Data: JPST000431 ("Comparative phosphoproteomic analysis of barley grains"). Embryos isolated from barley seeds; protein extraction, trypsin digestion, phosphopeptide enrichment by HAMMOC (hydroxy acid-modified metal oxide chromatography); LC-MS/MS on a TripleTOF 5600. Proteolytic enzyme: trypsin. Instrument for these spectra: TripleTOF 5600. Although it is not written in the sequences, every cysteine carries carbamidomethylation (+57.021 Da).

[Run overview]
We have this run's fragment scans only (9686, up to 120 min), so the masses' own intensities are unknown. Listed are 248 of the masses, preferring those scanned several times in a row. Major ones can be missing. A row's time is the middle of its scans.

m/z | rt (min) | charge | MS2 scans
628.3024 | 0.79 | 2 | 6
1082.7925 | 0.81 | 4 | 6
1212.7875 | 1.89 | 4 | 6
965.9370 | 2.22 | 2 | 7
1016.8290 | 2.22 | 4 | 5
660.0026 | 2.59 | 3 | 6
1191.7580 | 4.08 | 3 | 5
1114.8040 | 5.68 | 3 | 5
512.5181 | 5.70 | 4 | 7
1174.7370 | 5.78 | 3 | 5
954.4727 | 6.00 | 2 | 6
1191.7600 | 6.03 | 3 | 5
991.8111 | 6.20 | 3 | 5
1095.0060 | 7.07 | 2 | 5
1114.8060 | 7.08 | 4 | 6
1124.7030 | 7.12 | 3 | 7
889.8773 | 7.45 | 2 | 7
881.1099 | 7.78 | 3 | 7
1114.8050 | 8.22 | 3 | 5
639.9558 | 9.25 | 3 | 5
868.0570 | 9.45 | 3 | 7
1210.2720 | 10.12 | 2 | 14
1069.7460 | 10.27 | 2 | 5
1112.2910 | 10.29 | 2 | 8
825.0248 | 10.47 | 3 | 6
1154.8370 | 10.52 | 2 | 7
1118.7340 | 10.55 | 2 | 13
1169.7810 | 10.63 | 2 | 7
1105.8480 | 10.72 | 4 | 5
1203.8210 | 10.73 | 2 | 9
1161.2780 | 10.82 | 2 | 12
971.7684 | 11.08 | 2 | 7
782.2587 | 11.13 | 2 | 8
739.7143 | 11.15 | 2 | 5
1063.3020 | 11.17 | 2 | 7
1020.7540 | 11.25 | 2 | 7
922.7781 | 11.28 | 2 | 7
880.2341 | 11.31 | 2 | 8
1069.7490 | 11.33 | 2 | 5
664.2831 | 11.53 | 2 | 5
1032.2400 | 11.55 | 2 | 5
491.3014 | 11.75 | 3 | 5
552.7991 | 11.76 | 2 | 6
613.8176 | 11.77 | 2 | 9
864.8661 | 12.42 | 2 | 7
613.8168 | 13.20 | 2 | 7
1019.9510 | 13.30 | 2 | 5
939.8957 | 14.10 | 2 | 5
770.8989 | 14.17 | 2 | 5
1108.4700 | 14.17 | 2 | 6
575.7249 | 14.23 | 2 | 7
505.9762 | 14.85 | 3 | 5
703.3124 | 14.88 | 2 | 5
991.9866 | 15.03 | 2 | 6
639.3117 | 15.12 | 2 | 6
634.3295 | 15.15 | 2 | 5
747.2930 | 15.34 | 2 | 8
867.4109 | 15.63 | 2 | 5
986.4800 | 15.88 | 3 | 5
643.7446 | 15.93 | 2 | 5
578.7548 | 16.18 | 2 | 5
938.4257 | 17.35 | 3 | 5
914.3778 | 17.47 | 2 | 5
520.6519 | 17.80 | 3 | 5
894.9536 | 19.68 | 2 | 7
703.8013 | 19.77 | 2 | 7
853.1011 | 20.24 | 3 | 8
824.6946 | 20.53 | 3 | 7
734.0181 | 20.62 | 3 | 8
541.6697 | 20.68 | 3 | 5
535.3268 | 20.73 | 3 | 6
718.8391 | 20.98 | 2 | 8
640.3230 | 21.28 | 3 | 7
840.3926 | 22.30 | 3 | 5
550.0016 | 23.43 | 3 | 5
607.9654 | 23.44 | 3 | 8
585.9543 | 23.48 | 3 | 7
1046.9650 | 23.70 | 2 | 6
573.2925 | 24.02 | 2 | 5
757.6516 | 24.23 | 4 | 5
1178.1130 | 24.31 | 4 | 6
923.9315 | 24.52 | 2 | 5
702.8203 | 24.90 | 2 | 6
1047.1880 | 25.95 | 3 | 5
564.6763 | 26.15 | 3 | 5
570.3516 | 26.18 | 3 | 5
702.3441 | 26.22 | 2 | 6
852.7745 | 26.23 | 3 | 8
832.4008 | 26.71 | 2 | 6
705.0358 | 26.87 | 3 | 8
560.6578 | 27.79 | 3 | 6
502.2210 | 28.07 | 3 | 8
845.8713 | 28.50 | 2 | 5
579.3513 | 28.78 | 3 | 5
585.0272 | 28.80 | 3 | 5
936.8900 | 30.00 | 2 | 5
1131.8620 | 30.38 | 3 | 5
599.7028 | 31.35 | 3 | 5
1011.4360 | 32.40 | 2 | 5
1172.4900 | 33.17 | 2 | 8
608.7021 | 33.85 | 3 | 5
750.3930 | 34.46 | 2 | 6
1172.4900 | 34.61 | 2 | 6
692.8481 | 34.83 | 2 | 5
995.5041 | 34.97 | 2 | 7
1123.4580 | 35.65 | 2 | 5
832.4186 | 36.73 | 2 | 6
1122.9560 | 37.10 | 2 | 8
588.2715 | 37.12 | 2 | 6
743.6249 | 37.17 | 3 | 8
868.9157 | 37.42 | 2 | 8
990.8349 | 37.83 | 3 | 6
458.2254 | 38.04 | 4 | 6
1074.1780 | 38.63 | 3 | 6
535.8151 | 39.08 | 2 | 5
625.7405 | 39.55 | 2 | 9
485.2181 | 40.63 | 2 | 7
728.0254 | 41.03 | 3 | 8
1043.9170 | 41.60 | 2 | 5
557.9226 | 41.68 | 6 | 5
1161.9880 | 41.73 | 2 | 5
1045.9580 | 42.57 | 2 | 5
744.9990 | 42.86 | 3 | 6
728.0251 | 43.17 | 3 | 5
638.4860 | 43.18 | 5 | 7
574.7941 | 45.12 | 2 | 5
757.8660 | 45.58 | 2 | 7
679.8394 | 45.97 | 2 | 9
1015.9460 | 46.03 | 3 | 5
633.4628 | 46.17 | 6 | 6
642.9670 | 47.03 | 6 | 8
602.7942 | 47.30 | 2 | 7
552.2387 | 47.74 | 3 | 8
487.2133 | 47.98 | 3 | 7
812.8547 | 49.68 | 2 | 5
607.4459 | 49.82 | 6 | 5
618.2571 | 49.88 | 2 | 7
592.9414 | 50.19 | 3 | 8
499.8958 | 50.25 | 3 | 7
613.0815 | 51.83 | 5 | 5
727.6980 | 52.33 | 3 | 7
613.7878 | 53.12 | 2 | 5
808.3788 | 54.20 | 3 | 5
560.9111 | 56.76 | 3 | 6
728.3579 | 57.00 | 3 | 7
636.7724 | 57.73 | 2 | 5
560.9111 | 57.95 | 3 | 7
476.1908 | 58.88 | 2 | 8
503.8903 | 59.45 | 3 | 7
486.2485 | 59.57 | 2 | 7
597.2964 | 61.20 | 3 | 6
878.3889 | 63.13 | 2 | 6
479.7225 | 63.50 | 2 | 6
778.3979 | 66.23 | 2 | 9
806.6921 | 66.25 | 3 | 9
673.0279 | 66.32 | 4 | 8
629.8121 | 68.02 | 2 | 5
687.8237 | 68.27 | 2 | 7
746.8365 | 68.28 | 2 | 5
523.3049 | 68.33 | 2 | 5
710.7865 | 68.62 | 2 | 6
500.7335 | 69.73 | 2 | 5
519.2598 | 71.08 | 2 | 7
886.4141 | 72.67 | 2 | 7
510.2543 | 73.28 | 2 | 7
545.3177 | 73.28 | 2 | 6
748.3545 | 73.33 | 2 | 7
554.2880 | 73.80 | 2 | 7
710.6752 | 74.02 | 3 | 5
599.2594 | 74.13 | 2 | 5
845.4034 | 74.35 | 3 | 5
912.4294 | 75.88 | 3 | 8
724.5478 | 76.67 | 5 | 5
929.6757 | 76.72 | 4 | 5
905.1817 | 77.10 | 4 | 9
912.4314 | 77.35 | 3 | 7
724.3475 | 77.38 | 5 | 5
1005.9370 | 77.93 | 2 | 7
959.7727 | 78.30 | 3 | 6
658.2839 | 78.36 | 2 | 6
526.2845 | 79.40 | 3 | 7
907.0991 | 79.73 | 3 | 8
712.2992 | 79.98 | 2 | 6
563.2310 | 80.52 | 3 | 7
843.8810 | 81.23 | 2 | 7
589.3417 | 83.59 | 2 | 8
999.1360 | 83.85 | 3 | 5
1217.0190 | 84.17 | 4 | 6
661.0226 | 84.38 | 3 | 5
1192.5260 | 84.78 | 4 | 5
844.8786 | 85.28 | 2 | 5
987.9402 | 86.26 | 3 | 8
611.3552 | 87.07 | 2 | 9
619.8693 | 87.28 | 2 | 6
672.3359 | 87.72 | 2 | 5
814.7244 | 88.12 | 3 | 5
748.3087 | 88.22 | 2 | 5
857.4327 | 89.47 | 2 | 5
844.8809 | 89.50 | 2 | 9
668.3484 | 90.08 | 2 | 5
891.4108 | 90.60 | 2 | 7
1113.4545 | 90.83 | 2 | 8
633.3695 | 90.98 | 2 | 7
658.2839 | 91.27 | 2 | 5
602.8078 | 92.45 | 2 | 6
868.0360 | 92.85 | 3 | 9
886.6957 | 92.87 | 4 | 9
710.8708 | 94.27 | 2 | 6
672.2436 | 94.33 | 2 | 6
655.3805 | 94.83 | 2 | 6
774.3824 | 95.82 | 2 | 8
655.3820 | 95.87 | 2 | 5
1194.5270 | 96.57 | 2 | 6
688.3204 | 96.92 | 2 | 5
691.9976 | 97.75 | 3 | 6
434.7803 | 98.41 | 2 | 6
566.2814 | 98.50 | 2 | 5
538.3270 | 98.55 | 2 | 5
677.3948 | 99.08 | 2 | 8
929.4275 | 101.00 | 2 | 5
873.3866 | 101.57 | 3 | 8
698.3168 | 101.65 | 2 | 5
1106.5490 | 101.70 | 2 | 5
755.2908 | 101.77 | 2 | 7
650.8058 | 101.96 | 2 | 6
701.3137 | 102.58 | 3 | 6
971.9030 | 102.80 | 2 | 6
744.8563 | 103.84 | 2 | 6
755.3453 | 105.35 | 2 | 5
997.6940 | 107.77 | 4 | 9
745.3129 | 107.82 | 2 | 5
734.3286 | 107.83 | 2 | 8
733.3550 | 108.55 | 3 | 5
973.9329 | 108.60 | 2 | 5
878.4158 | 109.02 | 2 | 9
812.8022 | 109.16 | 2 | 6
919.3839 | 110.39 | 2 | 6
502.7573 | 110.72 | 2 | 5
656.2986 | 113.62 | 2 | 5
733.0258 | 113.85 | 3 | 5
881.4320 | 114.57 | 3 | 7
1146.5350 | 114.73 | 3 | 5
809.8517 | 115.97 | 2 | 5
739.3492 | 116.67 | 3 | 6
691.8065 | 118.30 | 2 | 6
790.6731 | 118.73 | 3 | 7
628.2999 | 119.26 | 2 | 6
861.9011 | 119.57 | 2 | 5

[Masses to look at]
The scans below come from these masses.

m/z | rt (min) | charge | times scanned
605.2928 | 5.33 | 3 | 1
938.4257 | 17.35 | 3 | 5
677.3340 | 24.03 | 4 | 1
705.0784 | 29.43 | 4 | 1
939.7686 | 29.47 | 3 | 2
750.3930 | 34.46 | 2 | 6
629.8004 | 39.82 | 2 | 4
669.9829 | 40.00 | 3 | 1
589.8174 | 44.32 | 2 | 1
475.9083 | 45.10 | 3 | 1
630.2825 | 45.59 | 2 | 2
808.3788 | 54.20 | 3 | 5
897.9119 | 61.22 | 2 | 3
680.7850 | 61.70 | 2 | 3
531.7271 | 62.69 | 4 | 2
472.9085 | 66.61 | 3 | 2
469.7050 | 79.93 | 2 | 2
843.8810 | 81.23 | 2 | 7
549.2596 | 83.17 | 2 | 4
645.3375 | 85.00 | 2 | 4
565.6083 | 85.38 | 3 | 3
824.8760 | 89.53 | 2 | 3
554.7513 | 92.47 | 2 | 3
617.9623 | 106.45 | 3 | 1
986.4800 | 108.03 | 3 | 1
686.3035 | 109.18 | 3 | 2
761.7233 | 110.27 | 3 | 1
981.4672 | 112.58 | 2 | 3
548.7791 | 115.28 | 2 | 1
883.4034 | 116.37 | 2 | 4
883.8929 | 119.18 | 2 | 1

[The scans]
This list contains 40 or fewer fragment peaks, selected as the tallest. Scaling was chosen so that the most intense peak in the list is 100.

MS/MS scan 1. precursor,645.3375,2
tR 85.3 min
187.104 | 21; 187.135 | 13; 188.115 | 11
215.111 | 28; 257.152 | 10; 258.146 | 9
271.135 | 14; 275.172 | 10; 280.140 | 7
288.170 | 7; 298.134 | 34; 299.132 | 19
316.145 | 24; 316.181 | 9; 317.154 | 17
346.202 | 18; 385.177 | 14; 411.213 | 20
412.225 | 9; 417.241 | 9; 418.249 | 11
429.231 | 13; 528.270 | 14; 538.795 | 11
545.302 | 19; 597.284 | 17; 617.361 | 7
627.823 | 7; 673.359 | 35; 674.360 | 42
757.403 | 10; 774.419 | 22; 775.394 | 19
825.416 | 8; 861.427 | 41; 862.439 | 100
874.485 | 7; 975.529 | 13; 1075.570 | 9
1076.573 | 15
Candidate sequences:
1. DVTLSTGAQAAQK: 0.99
Interpreted peaks: 275.17: y2, 346.20: y3, 417.24: y4, 545.30: y5, 673.36: y7, 774.42: y8, 861.43: y9, 1075.57: y11, 316.15: b3, 429.23: b4, 258.15: y2-NH3, 528.27: y5-NH3, 298.13: b3-H2O, 187.10: a2

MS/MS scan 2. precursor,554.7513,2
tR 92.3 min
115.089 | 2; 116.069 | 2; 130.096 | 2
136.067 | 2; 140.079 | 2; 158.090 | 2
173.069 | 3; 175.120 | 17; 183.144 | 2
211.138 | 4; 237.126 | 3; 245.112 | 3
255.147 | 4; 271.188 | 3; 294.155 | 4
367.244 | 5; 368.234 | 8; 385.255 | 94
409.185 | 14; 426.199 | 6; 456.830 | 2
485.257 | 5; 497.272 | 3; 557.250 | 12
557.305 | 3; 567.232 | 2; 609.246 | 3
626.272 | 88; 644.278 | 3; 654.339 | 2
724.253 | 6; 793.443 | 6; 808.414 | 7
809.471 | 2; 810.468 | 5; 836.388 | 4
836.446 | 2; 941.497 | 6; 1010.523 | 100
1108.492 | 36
Candidate sequences:
1. S[+79.9663]MPRGDPLR: 0.99
Interpreted peaks: 175.12: y1, 385.26: y3, 557.31: y5, 810.47: y7, 941.50: y8, 724.25: b6, 158.09: y1-NH3, 367.24: y3-H2O, 368.23: y3-NH3, 793.44: y7-NH3, 626.27: b6-H3PO4

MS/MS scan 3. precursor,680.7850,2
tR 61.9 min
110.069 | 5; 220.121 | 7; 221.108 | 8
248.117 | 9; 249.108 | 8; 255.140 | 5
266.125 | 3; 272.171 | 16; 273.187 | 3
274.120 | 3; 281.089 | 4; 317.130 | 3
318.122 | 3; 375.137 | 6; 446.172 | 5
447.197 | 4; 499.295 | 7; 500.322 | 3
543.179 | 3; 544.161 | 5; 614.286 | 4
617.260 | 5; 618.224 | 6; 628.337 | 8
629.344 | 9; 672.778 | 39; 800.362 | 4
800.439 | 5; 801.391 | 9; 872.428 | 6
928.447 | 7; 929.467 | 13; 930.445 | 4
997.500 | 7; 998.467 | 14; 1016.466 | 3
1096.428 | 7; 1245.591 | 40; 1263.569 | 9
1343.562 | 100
Candidate sequences:
1. QHS[+79.9663]GAGDENLPR: 0.90
Interpreted peaks: 272.17: y2, 499.30: y4, 628.34: y5, 928.45: y9, 266.13: b2, 248.12: b2-H2O, 544.16: b5-NH3, 110.07: immonium H

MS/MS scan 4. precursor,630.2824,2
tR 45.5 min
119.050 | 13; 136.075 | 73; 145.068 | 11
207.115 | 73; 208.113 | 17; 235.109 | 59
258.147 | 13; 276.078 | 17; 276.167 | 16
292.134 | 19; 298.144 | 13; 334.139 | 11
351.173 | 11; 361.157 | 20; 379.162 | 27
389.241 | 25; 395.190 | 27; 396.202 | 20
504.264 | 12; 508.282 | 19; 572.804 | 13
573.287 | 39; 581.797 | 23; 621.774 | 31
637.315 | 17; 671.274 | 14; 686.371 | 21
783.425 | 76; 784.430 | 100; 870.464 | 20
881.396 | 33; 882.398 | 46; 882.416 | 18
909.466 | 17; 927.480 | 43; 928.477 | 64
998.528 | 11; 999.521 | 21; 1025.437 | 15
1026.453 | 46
Candidate sequences:
1. YAGSPLS[+79.9663]DLEK: 0.99
Interpreted peaks: 389.24: y3, 504.26: y4, 671.27: y5, 881.40: y7, 1025.44: y9, 235.11: b2, 292.13: b3, 379.16: b4, 258.15: y2-H2O, 573.29: y5-H3PO4, 686.37: y6-H3PO4, 783.43: y7-H3PO4, 870.46: y8-H3PO4, 927.48: y9-H3PO4, 998.53: y10-H3PO4, 361.16: b4-H2O, 207.12: a2, 621.77: p-NH3^2, 136.08: immonium Y

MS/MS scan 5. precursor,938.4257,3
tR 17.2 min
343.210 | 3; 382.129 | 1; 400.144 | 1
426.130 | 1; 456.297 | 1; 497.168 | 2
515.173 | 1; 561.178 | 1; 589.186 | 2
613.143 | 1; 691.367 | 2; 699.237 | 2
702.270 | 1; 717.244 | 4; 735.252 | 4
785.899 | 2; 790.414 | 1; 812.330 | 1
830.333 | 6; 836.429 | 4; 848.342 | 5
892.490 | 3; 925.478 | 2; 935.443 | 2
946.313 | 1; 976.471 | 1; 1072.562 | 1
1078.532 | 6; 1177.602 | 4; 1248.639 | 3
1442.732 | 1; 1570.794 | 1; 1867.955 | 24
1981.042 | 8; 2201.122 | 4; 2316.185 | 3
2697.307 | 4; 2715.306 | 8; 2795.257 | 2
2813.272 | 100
Candidate sequences:
1. AGS[+79.9663]SDDGYLPVTGAGHAVGEGGGHQLPAR: 0.50
2. AGSS[+79.9663]DDGYLPVTGAGHAVGEGGGHQLPAR: 0.50
Interpreted peaks (best match): 343.21: y3, 456.30: y4, 892.49: y9, 1078.53: y11, 1177.60: y12, 1248.64: y13, 1442.73: y15, 1570.79: y17, 785.90: y17^2, 836.43: y18^2, 1867.96: y20, 1981.04: y21, 1072.56: y22^2, 2201.12: y23, 2316.19: y24, 613.14: b6, 946.31: b9, 925.48: y20-H2O^2, 400.14: b5-H3PO4, 515.17: b6-H3PO4, 735.25: b8-H3PO4, 848.34: b9-H3PO4, 2813.27: p

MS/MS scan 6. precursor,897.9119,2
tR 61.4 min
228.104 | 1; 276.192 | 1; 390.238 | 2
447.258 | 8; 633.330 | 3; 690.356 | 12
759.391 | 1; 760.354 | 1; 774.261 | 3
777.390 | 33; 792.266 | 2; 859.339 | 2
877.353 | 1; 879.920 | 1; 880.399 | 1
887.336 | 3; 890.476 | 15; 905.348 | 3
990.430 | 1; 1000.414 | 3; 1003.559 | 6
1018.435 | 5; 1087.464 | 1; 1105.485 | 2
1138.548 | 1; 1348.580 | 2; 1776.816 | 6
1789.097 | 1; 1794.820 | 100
Candidate sequences: no peptide assigned

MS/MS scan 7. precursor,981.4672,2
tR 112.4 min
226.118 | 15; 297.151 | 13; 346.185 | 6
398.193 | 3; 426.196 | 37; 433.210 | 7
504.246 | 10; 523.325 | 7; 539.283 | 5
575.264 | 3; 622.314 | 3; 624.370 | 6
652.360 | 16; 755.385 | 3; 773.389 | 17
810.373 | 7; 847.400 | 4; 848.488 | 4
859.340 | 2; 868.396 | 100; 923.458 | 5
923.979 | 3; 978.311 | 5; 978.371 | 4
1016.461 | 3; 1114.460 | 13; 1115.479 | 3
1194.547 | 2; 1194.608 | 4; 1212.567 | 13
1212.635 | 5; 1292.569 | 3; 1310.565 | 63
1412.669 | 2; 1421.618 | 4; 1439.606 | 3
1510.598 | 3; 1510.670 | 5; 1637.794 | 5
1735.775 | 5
Candidate sequences:
1. ILPQAEPVSSS[+79.9663]PTAASGNR: 0.85
2. ILPQAEPVSS[+79.9663]SPTAASGNR: 0.10
3. ILPQAEPVS[+79.9663]SSPTAASGNR: 0.05
Interpreted peaks (best match): 346.19: y3, 433.21: y4, 504.25: y5, 773.39: y8, 1114.46: y11, 1310.57: y13, 1439.61: y14, 1510.67: y15, 1735.78: y17, 868.40: y17^2, 523.33: b5, 652.36: b6, 848.49: b8, 755.39: y8-H2O, 1016.46: y11-H3PO4, 1292.57: y13-H2O, 1421.62: y14-H2O, 1412.67: y15-H3PO4, 1637.79: y17-H3PO4, 624.37: a6, 226.12: internal PQ, 426.20: internal PQAE

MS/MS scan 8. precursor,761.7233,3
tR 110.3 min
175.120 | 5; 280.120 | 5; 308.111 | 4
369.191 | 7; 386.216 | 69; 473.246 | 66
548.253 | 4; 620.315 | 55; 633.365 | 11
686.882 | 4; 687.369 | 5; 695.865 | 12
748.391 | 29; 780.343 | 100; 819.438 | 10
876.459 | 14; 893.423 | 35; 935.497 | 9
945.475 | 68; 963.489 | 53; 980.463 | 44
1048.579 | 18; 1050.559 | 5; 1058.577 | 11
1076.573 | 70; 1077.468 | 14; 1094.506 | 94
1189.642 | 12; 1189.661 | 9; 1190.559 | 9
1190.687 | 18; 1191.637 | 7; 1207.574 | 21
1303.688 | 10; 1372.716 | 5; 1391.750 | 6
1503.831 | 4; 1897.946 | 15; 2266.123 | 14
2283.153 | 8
Candidate sequences:
1. RLYSLDAGSIINSLCFSPNR: 0.99
Interpreted peaks: 175.12: y1, 386.22: y3, 473.25: y4, 620.32: y5, 780.34: y6, 893.42: y7, 980.46: y8, 1094.51: y9, 1207.57: y10, 633.37: b5, 748.39: b6, 819.44: b7, 876.46: b8, 963.49: b9, 1076.57: b10, 1189.66: b11, 1303.69: b12, 695.87: b13^2, 1503.83: b14, 1897.95: b17, 369.19: y3-NH3, 1077.47: y9-NH3, 1190.56: y10-NH3, 945.48: b9-H2O, 1058.58: b10-H2O, 1372.72: b13-H2O, 687.37: b13-NH3^2, 935.50: a9, 1048.58: a10, 2283.15: p

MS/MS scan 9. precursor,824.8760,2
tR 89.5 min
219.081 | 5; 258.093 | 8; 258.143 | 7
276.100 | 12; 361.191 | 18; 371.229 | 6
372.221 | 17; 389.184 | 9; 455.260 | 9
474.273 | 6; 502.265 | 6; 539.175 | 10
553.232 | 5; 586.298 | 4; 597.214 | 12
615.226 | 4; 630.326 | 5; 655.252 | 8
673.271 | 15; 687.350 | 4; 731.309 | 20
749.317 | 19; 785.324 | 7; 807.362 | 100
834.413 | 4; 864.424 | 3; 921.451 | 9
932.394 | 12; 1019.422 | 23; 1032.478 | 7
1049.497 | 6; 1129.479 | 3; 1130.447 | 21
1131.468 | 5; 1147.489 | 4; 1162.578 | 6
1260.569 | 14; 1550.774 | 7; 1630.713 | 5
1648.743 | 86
Candidate sequences:
1. MSGLLQSFTMT[+79.9663]PQK: 0.99
Interpreted peaks: 372.22: y3, 553.23: y4, 785.32: y6, 932.39: y7, 1019.42: y8, 1147.49: y9, 1260.57: y10, 219.08: b2, 276.10: b3, 389.18: b4, 502.27: b5, 630.33: b6, 864.42: b8, 258.14: y2-NH3, 455.26: y4-H3PO4, 586.30: y5-H3PO4, 687.35: y6-H3PO4, 834.41: y7-H3PO4, 921.45: y8-H3PO4, 1049.50: y9-H3PO4, 1129.48: y9-H2O, 1130.45: y9-NH3, 1162.58: y10-H3PO4, 258.09: b3-H2O, 361.19: a4, 474.27: a5, 1648.74: p, 371.23: internal SGLL

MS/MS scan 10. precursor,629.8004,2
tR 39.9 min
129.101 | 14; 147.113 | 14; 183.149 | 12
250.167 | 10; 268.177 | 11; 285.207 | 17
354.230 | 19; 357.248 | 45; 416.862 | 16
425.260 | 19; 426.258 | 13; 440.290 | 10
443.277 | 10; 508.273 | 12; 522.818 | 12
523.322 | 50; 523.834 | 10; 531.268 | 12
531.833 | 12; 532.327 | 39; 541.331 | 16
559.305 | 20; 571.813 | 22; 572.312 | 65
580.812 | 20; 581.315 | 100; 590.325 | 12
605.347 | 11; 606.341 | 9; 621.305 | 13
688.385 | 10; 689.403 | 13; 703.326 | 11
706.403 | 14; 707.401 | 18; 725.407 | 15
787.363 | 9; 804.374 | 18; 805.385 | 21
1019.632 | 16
Candidate sequences:
1. KRS[+79.9663]APTT[+79.9663]PIK: 0.65
2. KRSAPT[+79.9663]T[+79.9663]PIK: 0.15
3. KRS[+79.9663]APT[+79.9663]TPIK: 0.15
Interpreted peaks (best match): 147.11: y1, 357.25: y3, 285.21: b2, 129.10: y1-H2O, 440.29: y4-H3PO4, 541.33: y5-H3PO4, 621.31: y5-H2O, 268.18: b2-NH3, 354.23: b3-H3PO4, 425.26: b4-H3PO4, 703.33: b6-H2O, 804.37: b7-H3PO4, 580.81: p-H3PO4^2

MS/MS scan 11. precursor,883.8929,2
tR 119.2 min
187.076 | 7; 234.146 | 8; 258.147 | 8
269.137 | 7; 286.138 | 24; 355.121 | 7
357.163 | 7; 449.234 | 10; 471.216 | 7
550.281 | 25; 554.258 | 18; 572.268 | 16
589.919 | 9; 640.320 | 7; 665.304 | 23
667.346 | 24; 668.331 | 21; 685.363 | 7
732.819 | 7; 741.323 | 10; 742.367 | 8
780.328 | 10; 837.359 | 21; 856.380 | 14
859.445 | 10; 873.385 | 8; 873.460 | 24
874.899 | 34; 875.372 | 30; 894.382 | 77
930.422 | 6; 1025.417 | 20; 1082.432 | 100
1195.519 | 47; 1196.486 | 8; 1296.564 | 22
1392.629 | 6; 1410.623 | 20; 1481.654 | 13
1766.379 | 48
Candidate sequences:
1. DAVANTLGMGGDN[+0.9840]TNTSK: 0.99
Interpreted peaks: 234.15: y2, 449.23: y4, 550.28: y5, 665.30: y6, 780.33: y7, 837.36: y8, 894.38: y9, 1025.42: y10, 1082.43: y11, 1195.52: y12, 1296.56: y13, 1410.62: y14, 1481.65: y15, 741.32: y15^2, 286.14: b3, 471.22: b5, 572.27: b6, 685.36: b7, 742.37: b8, 930.42: b10, 1392.63: y14-H2O, 732.82: y15-NH3^2, 554.26: b6-H2O, 667.35: b7-H2O, 668.33: b7-NH3, 856.38: b9-NH3, 258.15: a3, 874.90: p-H2O^2, 875.37: p-NH3^2

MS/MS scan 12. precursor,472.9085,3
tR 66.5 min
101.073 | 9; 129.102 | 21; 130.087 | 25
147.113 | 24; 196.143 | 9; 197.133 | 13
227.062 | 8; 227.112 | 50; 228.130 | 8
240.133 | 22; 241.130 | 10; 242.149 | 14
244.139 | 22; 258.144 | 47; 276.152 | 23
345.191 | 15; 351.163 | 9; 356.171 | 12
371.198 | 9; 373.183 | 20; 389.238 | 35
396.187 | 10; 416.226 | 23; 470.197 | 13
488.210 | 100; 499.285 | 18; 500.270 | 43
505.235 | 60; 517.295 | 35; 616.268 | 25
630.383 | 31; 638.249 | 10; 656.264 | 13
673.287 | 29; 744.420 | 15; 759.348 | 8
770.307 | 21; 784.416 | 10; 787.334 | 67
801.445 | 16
Candidate sequences:
1. SREDQGNIQIEK: 0.99
Interpreted peaks: 147.11: y1, 276.15: y2, 389.24: y3, 517.30: y4, 630.38: y5, 744.42: y6, 801.45: y7, 244.14: b2, 373.18: b3, 488.21: b4, 616.27: b5, 673.29: b6, 787.33: b7, 129.10: y1-H2O, 130.09: y1-NH3, 258.14: y2-H2O, 499.29: y4-H2O, 500.27: y4-NH3, 784.42: y7-NH3, 227.11: b2-NH3, 470.20: b4-H2O, 656.26: b6-NH3, 770.31: b7-NH3, 345.19: a3, 242.15: internal IQ

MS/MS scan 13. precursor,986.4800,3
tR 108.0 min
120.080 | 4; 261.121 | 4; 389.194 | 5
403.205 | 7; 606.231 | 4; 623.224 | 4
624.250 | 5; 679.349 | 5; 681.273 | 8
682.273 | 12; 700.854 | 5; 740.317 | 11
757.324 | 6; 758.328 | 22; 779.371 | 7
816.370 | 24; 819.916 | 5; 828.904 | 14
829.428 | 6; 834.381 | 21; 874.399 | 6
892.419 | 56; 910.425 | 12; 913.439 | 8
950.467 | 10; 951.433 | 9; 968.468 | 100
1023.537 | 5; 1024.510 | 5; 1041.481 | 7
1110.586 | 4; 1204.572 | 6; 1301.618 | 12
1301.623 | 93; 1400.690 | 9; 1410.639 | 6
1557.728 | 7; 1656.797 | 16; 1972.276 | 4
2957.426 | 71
Candidate sequences:
1. LHIICSIDASDGAGFVPYQSFYLGGGGR: 0.90
Interpreted peaks: 403.21: y5, 679.35: y7, 913.44: y9, 1204.57: y11, 1301.62: y12, 1400.69: y13, 700.85: y13^2, 1023.54: b9, 1557.73: b15, 779.37: b15^2, 1656.80: b16, 828.90: b16^2, 2957.43: p, 120.08: immonium F

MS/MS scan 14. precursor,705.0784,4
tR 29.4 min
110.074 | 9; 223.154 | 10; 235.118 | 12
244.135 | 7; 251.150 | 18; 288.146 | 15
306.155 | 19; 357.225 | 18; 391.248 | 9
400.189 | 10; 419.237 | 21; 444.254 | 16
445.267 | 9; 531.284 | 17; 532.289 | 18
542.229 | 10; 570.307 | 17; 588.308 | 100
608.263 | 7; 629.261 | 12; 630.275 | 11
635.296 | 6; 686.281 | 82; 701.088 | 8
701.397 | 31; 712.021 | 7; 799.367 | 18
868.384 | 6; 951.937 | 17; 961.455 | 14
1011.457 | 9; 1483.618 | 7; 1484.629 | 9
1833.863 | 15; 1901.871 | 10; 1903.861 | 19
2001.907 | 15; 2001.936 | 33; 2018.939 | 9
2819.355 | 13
Candidate sequences:
1. APHLPGNQNNESTHTYASVIGSSLS[+79.9663]R: 0.85
Interpreted peaks: 542.23: y4, 629.26: y5, 686.28: y6, 799.37: y7, 400.19: y7^2, 630.28: y17^3, 306.16: b3, 419.24: b4, 2018.94: b19, 244.14: y2-H3PO4, 357.23: y3-H3PO4, 444.25: y4-H3PO4, 531.28: y5-H3PO4, 588.31: y6-H3PO4, 701.40: y7-H3PO4, 288.15: b3-H2O, 2001.91: b19-NH3, 223.15: internal HL-CO, 235.12: internal PH, 251.15: internal HL

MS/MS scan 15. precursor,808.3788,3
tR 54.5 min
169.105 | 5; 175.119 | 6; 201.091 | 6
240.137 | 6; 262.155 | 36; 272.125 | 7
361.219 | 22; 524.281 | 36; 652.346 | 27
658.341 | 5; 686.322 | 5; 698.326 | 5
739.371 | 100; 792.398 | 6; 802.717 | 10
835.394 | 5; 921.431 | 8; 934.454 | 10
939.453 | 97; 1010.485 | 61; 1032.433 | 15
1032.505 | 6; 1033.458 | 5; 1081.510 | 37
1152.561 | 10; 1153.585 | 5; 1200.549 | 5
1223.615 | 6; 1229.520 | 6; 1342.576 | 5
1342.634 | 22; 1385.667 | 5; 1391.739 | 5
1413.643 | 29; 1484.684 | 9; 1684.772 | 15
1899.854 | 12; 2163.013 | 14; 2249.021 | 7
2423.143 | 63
Candidate sequences:
1. LTSES[+79.9663]PTHVPAAAAAEASQYVSR: 0.60
2. LTS[+79.9663]ESPTHVPAAAAAEASQYVSR: 0.15
3. LT[+79.9663]SESPTHVPAAAAAEASQYVSR: 0.15
4. LTSESPT[+79.9663]HVPAAAAAEASQYVSR: 0.05
Interpreted peaks (best match): 175.12: y1, 262.16: y2, 361.22: y3, 524.28: y4, 652.35: y5, 739.37: y6, 939.45: y8, 1010.49: y9, 1081.51: y10, 1152.56: y11, 1223.62: y12, 1032.43: b9, 1200.55: b11, 1413.64: b14, 1484.68: b15, 1684.77: b17, 1899.85: b19, 2249.02: b22, 792.40: y7-H2O, 921.43: y8-H2O, 698.33: b7-H3PO4, 835.39: b8-H3PO4, 934.45: b9-H3PO4, 658.34: b14-H3PO4^2, 1032.51: b21-H3PO4^2, 802.72: p-NH3^3, 272.13: internal AAE

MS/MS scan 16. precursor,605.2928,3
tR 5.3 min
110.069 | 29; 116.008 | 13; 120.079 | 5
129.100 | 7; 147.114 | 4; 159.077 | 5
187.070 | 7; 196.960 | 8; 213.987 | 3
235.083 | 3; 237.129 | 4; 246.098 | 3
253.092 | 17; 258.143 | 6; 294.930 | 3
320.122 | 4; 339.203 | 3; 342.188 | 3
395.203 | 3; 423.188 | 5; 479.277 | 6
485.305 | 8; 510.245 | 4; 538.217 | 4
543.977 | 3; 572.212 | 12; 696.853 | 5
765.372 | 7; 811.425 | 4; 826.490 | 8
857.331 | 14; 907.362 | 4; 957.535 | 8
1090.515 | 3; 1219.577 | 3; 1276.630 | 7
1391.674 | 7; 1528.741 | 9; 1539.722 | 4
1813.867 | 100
Candidate sequences:
1. DAVHDGFDMNARPLQK: 0.99
Interpreted peaks: 147.11: y1, 485.31: y4, 826.49: y7, 957.54: y8, 479.28: y8^2, 1276.63: y11, 1391.67: y12, 1528.74: y13, 187.07: b2, 538.22: b5, 857.33: b8, 1539.72: b14, 159.08: a2, 258.14: a3, 1813.87: p, 320.12: internal DGF, 339.20: internal PLQ, 342.19: internal NAR, 110.07: immonium H, 120.08: immonium F

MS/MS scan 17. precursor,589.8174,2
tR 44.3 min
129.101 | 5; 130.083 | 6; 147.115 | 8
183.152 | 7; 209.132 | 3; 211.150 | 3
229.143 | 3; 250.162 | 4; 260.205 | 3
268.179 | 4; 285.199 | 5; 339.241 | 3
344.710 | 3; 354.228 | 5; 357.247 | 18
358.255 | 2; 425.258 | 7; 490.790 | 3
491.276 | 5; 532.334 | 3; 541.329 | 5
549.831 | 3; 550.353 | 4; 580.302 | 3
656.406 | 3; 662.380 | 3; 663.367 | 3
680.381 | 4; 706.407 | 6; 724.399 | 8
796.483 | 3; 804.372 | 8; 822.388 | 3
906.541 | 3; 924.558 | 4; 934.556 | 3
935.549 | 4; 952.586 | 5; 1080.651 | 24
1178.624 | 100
Candidate sequences:
1. KRS[+79.9663]APTTPIK: 0.95
Interpreted peaks: 147.12: y1, 357.25: y3, 656.41: y6, 285.20: b2, 822.39: b7, 129.10: y1-H2O, 339.24: y3-H2O, 541.33: y5-H2O, 268.18: b2-NH3, 354.23: b3-H3PO4, 425.26: b4-H3PO4, 724.40: b7-H3PO4, 804.37: b7-H2O, 934.56: b9-H3PO4, 1178.62: p

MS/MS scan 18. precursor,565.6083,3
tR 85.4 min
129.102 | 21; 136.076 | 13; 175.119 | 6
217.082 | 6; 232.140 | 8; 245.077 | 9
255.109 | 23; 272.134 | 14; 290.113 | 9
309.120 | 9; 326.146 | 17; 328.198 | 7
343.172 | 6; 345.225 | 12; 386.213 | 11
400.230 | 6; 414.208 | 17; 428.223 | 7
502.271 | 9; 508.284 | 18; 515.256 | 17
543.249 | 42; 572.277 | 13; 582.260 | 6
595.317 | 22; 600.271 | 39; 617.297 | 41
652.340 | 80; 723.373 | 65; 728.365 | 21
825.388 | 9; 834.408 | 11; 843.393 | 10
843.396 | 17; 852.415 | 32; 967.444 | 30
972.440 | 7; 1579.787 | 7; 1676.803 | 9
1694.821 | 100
Candidate sequences:
1. DRAAEGKDEAGSYLGR: 0.99
Interpreted peaks: 175.12: y1, 232.14: y2, 345.23: y3, 508.28: y4, 595.32: y5, 652.34: y6, 723.37: y7, 852.42: y8, 967.44: y9, 1579.79: y15, 272.13: b2, 343.17: b3, 414.21: b4, 543.25: b5, 600.27: b6, 728.37: b7, 843.40: b8, 972.44: b9, 328.20: y3-NH3, 834.41: y8-H2O, 255.11: b2-NH3, 326.15: b3-NH3, 582.26: b6-H2O, 825.39: b8-H2O, 386.21: a4, 515.26: a5, 572.28: a6, 217.08: internal DE-CO, 245.08: internal DE, 428.22: internal RAAE, 136.08: immonium Y

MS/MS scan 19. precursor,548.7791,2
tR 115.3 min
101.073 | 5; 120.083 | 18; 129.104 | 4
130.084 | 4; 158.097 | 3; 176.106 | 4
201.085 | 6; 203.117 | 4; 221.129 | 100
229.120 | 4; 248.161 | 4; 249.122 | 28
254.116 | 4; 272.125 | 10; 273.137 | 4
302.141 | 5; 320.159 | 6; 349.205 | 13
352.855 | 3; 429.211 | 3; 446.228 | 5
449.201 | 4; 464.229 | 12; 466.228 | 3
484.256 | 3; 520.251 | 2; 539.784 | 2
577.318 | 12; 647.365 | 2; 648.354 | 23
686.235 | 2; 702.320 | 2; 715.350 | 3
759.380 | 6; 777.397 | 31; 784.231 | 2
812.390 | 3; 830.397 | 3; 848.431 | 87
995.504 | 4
Candidate sequences:
1. TFAEALDTTK: 0.99
Interpreted peaks: 248.16: y2, 349.21: y3, 464.23: y4, 577.32: y5, 648.35: y6, 777.40: y7, 848.43: y8, 995.50: y9, 249.12: b2, 320.16: b3, 449.20: b4, 130.08: y1-NH3, 446.23: y4-H2O, 759.38: y7-H2O, 221.13: a2, 201.09: internal AE, 272.13: internal AEA, 120.08: immonium F

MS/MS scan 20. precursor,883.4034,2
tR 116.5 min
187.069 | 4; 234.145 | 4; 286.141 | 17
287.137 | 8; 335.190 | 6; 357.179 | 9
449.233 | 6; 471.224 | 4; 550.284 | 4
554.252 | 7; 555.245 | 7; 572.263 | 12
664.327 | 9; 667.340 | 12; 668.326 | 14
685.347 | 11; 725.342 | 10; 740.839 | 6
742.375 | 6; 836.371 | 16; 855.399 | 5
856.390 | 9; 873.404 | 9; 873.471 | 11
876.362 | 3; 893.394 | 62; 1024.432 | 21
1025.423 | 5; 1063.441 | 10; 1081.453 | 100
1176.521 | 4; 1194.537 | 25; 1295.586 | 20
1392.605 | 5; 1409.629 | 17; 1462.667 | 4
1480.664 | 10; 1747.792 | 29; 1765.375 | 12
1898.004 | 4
Compared with scan 11, the neutral mass is about 0.98 Da lighter. Recurring here: that scan's b3, b5, b6, b7, b8, y2, y4 and y5. Moved by the same mass: that scan's y6 to 664.33, y8 to 836.37, y9 to 893.39, y10 to 1024.43, y11 to 1081.45.
Candidate sequences:
1. DAVANTLGMGGDNTNTSK: 0.99
Interpreted peaks: 234.15: y2, 335.19: y3, 449.23: y4, 550.28: y5, 664.33: y6, 836.37: y8, 893.39: y9, 1024.43: y10, 1081.45: y11, 1194.54: y12, 1295.59: y13, 1409.63: y14, 1480.66: y15, 740.84: y15^2, 187.07: b2, 286.14: b3, 357.18: b4, 471.22: b5, 572.26: b6, 685.35: b7, 742.38: b8, 873.40: b9, 876.36: y9-NH3, 1063.44: y11-H2O, 1176.52: y12-H2O, 1392.61: y14-NH3, 1462.67: y15-H2O, 554.25: b6-H2O, 555.25: b6-NH3, 667.34: b7-H2O, 668.33: b7-NH3, 725.34: b8-NH3, 855.40: b9-H2O, 856.39: b9-NH3

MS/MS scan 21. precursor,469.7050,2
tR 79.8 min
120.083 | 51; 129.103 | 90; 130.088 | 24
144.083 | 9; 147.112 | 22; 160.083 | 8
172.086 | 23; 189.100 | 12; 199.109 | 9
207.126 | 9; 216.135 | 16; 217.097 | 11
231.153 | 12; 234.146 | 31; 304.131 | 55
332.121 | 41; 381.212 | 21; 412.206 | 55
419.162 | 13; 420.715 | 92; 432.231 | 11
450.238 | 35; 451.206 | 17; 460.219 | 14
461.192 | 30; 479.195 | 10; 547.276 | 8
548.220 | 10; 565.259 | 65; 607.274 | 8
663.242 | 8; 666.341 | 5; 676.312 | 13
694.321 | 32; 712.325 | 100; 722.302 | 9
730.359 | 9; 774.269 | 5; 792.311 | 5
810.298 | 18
Candidate sequences:
1. KFDS[+79.9663]FSK: 0.98
Interpreted peaks: 147.11: y1, 234.15: y2, 381.21: y3, 548.22: y4, 663.24: y5, 332.12: y5^2, 810.30: y6, 792.31: b6, 129.10: y1-H2O, 130.09: y1-NH3, 216.14: y2-H2O, 450.24: y4-H3PO4, 565.26: y5-H3PO4, 712.33: y6-H3PO4, 460.22: b4-H3PO4, 694.32: b6-H3PO4, 420.72: p-H3PO4^2, 461.19: p-NH3^2, 120.08: immonium F

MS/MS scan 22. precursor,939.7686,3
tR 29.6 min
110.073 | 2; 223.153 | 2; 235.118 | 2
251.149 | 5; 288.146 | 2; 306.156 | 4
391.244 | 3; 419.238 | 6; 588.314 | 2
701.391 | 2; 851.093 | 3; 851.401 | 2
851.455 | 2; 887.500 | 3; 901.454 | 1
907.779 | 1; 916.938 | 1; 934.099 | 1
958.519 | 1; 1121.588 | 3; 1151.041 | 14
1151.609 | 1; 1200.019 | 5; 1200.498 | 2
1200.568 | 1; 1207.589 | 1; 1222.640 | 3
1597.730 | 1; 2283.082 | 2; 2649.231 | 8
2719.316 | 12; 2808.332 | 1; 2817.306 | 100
Candidate sequences:
1. APHLPGNQNNESTHTYASVIGSSLS[+79.9663]R: 0.30
2. APHLPGNQNNESTHTYASVIGSS[+79.9663]LSR: 0.30
3. APHLPGNQNNESTHTYASVIGS[+79.9663]SLSR: 0.30
Interpreted peaks (best match): 1200.02: y22^2, 2649.23: y24, 306.16: b3, 419.24: b4, 588.31: y6-H3PO4, 701.39: y7-H3PO4, 887.50: y9-H3PO4, 958.52: y10-H3PO4, 1121.59: y11-H3PO4, 1222.64: y12-H3PO4, 1151.04: y22-H3PO4^2, 1207.59: y23-H3PO4^2, 288.15: b3-H2O, 391.24: a4, 934.10: p-NH3^3, 2817.31: p, 110.07: immonium H

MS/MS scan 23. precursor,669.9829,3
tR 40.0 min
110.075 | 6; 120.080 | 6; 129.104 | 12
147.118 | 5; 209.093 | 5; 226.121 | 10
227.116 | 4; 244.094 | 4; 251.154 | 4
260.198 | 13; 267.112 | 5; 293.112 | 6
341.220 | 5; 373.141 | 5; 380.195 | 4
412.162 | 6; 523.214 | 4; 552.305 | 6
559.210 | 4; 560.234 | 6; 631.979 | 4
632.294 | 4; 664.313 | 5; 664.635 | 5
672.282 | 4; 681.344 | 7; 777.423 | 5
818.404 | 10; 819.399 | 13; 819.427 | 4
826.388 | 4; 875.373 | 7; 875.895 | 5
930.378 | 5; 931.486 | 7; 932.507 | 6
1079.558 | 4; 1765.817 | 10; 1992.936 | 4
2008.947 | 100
Candidate sequences:
1. DKNEEENAFLHEYELK: 0.90
Interpreted peaks: 260.20: y2, 552.31: y4, 681.34: y5, 818.40: y6, 931.49: y7, 930.38: b8, 129.10: y1-H2O, 226.12: b2-H2O, 380.20: internal LHE, 559.21: internal HEYE, 120.08: immonium F

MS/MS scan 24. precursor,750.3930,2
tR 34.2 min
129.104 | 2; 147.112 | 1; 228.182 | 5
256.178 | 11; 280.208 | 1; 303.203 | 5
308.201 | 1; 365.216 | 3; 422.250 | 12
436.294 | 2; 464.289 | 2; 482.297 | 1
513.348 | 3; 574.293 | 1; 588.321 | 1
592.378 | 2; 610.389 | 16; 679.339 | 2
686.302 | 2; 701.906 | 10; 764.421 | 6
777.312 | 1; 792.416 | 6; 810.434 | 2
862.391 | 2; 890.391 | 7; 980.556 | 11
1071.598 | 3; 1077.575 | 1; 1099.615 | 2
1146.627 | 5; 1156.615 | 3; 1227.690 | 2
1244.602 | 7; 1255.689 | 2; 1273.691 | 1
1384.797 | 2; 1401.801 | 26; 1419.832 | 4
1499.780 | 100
Candidate sequences:
1. RVPS[+79.9663]PCLPPIGVK: 0.99
Interpreted peaks: 147.11: y1, 303.20: y3, 513.35: y5, 610.39: y6, 980.56: y9, 574.29: y10^2, 1244.60: y11, 256.18: b2, 777.31: b6, 890.39: b7, 129.10: y1-H2O, 1146.63: y11-H3PO4, 422.25: b4-H3PO4, 679.34: b6-H3PO4, 792.42: b7-H3PO4, 1099.62: b10-H3PO4, 1156.62: b11-H3PO4, 1255.69: b12-H3PO4, 228.18: a2, 1499.78: p, 365.22: internal PPIG, 464.29: internal PPIGV

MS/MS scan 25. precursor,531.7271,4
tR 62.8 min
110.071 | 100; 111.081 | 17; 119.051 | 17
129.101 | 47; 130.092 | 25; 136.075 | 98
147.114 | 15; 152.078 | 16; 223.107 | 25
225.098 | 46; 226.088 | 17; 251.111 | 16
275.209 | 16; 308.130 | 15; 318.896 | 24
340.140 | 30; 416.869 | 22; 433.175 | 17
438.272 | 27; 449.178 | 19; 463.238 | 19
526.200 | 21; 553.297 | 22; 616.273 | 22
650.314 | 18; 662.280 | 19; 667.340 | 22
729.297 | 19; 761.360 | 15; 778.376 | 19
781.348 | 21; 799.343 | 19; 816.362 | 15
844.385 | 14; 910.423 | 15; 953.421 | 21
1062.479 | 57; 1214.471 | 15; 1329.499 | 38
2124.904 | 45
Candidate sequences:
1. HSYGERS[+79.9663]PGYDQNDYKK: 0.95
Interpreted peaks: 147.11: y1, 275.21: y2, 438.27: y3, 553.30: y4, 667.34: y5, 910.42: y7, 225.10: b2, 526.20: b9^2, 1214.47: b10, 1329.50: b11, 129.10: y1-H2O, 650.31: y5-NH3, 778.38: y6-NH3, 799.34: b7-H3PO4, 953.42: b9-H3PO4, 110.07: immonium H, 136.08: immonium Y

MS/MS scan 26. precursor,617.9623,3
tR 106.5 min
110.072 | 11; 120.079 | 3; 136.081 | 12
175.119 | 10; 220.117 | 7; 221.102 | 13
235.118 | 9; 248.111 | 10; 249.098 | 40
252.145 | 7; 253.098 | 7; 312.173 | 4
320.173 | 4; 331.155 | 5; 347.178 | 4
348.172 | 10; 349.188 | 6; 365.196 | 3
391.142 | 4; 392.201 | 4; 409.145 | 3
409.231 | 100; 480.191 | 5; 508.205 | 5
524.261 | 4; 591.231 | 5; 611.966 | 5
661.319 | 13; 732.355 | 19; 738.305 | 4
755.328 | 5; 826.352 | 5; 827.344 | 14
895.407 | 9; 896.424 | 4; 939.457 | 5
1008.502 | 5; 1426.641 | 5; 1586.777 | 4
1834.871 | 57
Candidate sequences:
1. QHVCTFALYAHDPHR: 0.99
Interpreted peaks: 175.12: y1, 312.17: y2, 409.23: y3, 524.26: y4, 661.32: y5, 732.36: y6, 895.41: y7, 1008.50: y8, 1586.78: y13, 365.20: b3, 392.20: y3-NH3, 248.11: b2-H2O, 249.10: b2-NH3, 347.18: b3-H2O, 348.17: b3-NH3, 508.21: b4-NH3, 755.33: b6-H2O, 826.35: b7-H2O, 827.34: b7-NH3, 939.46: b8-H2O, 1426.64: b12-NH3, 611.97: p-H2O^3, 235.12: internal PH, 480.19: internal CTFA, 110.07: immonium H, 120.08: immonium F

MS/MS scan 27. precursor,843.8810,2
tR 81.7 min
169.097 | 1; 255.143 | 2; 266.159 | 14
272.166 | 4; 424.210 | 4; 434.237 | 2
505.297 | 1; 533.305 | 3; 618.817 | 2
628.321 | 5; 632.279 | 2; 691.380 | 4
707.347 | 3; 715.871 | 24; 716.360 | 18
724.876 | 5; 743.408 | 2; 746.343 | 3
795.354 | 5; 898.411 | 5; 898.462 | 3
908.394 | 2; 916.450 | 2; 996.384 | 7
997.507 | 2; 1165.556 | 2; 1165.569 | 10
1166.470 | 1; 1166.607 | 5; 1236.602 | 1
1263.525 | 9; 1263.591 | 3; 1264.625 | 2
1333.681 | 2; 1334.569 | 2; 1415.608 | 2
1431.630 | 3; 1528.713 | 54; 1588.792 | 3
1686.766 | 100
Candidate sequences:
1. SAPPAPAVS[+79.9663]GGSGGGGGAPR: 0.55
2. SAPPAPAVSGGS[+79.9663]GGGGGAPR: 0.30
Interpreted peaks (best match): 272.17: y2, 628.32: y8, 996.38: y12, 1263.53: y15, 632.28: y15^2, 1334.57: y16, 1431.63: y17, 1528.71: y18, 691.38: b8, 1415.61: b18, 255.14: y2-NH3, 898.41: y12-H3PO4, 1165.57: y15-H3PO4, 1236.60: y16-H3PO4, 618.82: y16-H3PO4^2, 1333.68: y17-H3PO4, 715.87: y18-H3PO4^2, 1686.77: p, 169.10: internal AP, 434.24: internal PPAPA, 533.31: internal PPAPAV

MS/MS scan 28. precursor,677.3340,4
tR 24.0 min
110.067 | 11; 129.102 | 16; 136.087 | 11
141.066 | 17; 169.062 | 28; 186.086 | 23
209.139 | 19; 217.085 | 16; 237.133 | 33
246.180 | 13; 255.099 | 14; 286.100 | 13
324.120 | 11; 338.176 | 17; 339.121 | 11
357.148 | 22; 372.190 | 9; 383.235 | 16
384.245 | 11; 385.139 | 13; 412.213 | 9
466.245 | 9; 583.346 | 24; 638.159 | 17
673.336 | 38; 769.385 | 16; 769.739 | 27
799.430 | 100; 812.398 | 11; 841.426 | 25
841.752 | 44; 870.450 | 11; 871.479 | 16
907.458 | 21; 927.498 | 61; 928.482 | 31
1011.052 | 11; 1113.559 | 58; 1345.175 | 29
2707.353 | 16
Candidate sequences:
1. ANSEATLGTYKGDATLGEGASESLHVK: 0.90
Interpreted peaks: 246.18: y2, 383.24: y3, 583.35: y5, 799.43: y7, 870.45: y8, 927.50: y9, 1113.56: y11, 186.09: b2, 129.10: y1-H2O, 841.43: y17-NH3^2, 169.06: b2-NH3, 385.14: b4-NH3, 209.14: internal HV-CO, 237.13: internal HV

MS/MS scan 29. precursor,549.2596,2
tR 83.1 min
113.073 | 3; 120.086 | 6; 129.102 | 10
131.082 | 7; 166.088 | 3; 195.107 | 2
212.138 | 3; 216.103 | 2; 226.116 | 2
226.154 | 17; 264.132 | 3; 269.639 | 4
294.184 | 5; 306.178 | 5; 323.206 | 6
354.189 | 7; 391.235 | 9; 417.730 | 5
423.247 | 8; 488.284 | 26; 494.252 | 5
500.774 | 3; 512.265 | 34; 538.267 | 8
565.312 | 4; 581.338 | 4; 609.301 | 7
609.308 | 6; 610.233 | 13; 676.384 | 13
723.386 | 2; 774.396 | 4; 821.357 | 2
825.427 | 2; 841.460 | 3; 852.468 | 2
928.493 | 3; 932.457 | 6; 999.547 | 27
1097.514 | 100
Candidate sequences:
1. ASGARS[+79.9663]PPKF: 0.90
2. AS[+79.9663]GARSPPKF: 0.10
Interpreted peaks (best match): 166.09: y1, 294.18: y2, 391.24: y3, 488.28: y4, 610.23: b6, 841.46: y8-H3PO4, 928.49: y9-H3PO4, 512.27: b6-H3PO4, 609.31: b7-H3PO4, 417.73: b9-H3PO4^2, 131.08: a2, 1097.51: p, 323.21: internal PPK

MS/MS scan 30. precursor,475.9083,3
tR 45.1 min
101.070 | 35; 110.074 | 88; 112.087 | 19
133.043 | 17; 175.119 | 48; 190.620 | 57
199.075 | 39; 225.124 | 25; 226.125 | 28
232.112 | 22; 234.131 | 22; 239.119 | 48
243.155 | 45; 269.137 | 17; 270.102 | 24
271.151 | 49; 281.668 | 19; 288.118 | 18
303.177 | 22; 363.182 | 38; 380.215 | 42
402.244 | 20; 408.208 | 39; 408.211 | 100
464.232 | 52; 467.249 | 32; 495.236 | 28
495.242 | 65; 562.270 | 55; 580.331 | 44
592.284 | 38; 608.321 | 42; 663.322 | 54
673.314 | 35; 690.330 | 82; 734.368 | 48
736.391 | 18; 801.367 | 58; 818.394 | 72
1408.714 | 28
Candidate sequences:
1. RGGHSLQQCVQR: 0.99
Interpreted peaks: 175.12: y1, 303.18: y2, 402.24: y3, 562.27: y4, 690.33: y5, 818.39: y6, 271.15: b3, 408.21: b4, 495.24: b5, 608.32: b6, 736.39: b7, 673.31: y5-NH3, 801.37: y6-NH3, 239.12: b5-H2O^2, 243.16: a3, 380.22: a4, 467.25: a5, 580.33: a6, 101.07: immonium Q, 110.07: immonium H, 112.09: immonium R-NH3, 133.04: immonium C(cam)

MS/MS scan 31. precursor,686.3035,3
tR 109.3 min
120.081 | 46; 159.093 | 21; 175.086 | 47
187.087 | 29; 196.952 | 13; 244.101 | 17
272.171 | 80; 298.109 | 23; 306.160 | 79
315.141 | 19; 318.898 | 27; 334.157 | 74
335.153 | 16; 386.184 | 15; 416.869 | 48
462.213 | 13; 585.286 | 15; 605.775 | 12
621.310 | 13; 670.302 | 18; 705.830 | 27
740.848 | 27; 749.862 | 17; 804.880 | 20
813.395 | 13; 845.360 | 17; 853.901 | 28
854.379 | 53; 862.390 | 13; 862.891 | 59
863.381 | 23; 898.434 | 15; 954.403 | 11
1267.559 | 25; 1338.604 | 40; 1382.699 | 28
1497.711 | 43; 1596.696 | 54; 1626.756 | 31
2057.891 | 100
Candidate sequences:
1. FWQDAAAGANASQSGRS[+79.9663]PR: 0.80
Interpreted peaks: 272.17: y2, 954.40: y8, 605.78: y11^2, 1267.56: y12, 1338.60: y13, 740.85: y15^2, 862.39: y17^2, 334.16: b2, 462.21: b3, 585.29: y12-H3PO4^2, 1382.70: y15-H3PO4, 1497.71: y16-H3PO4, 813.40: y17-H3PO4^2, 306.16: a2, 120.08: immonium F, 159.09: immonium W

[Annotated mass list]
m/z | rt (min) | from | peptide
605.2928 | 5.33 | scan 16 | DAVHDGFDMNARPLQK
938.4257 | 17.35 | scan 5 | AGS[+79.9663]SDDGYLPVTGAGHAVGEGGGHQLPAR (site uncertain)
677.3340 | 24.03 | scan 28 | ANSEATLGTYKGDATLGEGASESLHVK
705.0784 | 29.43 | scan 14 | APHLPGNQNNESTHTYASVIGSSLS[+79.9663]R
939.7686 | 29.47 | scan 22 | APHLPGNQNNESTHTYASVIGSSLS[+79.9663]R (site uncertain)
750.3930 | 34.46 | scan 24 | RVPS[+79.9663]PCLPPIGVK
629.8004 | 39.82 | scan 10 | KRS[+79.9663]APTT[+79.9663]PIK (site uncertain)
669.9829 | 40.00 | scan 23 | DKNEEENAFLHEYELK
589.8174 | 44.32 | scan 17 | KRS[+79.9663]APTTPIK
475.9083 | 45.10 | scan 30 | RGGHSLQQCVQR
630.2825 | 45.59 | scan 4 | YAGSPLS[+79.9663]DLEK
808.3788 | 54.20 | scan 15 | LTSES[+79.9663]PTHVPAAAAAEASQYVSR (site uncertain)
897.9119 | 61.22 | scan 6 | no label
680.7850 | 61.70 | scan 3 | QHS[+79.9663]GAGDENLPR
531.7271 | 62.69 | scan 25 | HSYGERS[+79.9663]PGYDQNDYKK
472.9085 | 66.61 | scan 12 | SREDQGNIQIEK
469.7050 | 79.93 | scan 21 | KFDS[+79.9663]FSK
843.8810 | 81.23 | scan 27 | SAPPAPAVS[+79.9663]GGSGGGGGAPR (site uncertain)
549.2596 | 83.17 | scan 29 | ASGARS[+79.9663]PPKF (site uncertain)
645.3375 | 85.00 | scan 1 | DVTLSTGAQAAQK
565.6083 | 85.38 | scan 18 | DRAAEGKDEAGSYLGR
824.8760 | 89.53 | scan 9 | MSGLLQSFTMT[+79.9663]PQK
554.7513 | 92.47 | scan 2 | S[+79.9663]MPRGDPLR
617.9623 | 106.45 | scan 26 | QHVCTFALYAHDPHR
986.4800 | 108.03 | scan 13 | LHIICSIDASDGAGFVPYQSFYLGGGGR
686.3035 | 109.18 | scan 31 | FWQDAAAGANASQSGRS[+79.9663]PR (uncertain)
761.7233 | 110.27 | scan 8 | RLYSLDAGSIINSLCFSPNR
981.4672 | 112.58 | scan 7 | ILPQAEPVSSS[+79.9663]PTAASGNR (site uncertain)
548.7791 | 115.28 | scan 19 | TFAEALDTTK
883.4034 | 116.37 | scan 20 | DAVANTLGMGGDNTNTSK
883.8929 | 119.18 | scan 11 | DAVANTLGMGGDN[+0.9840]TNTSK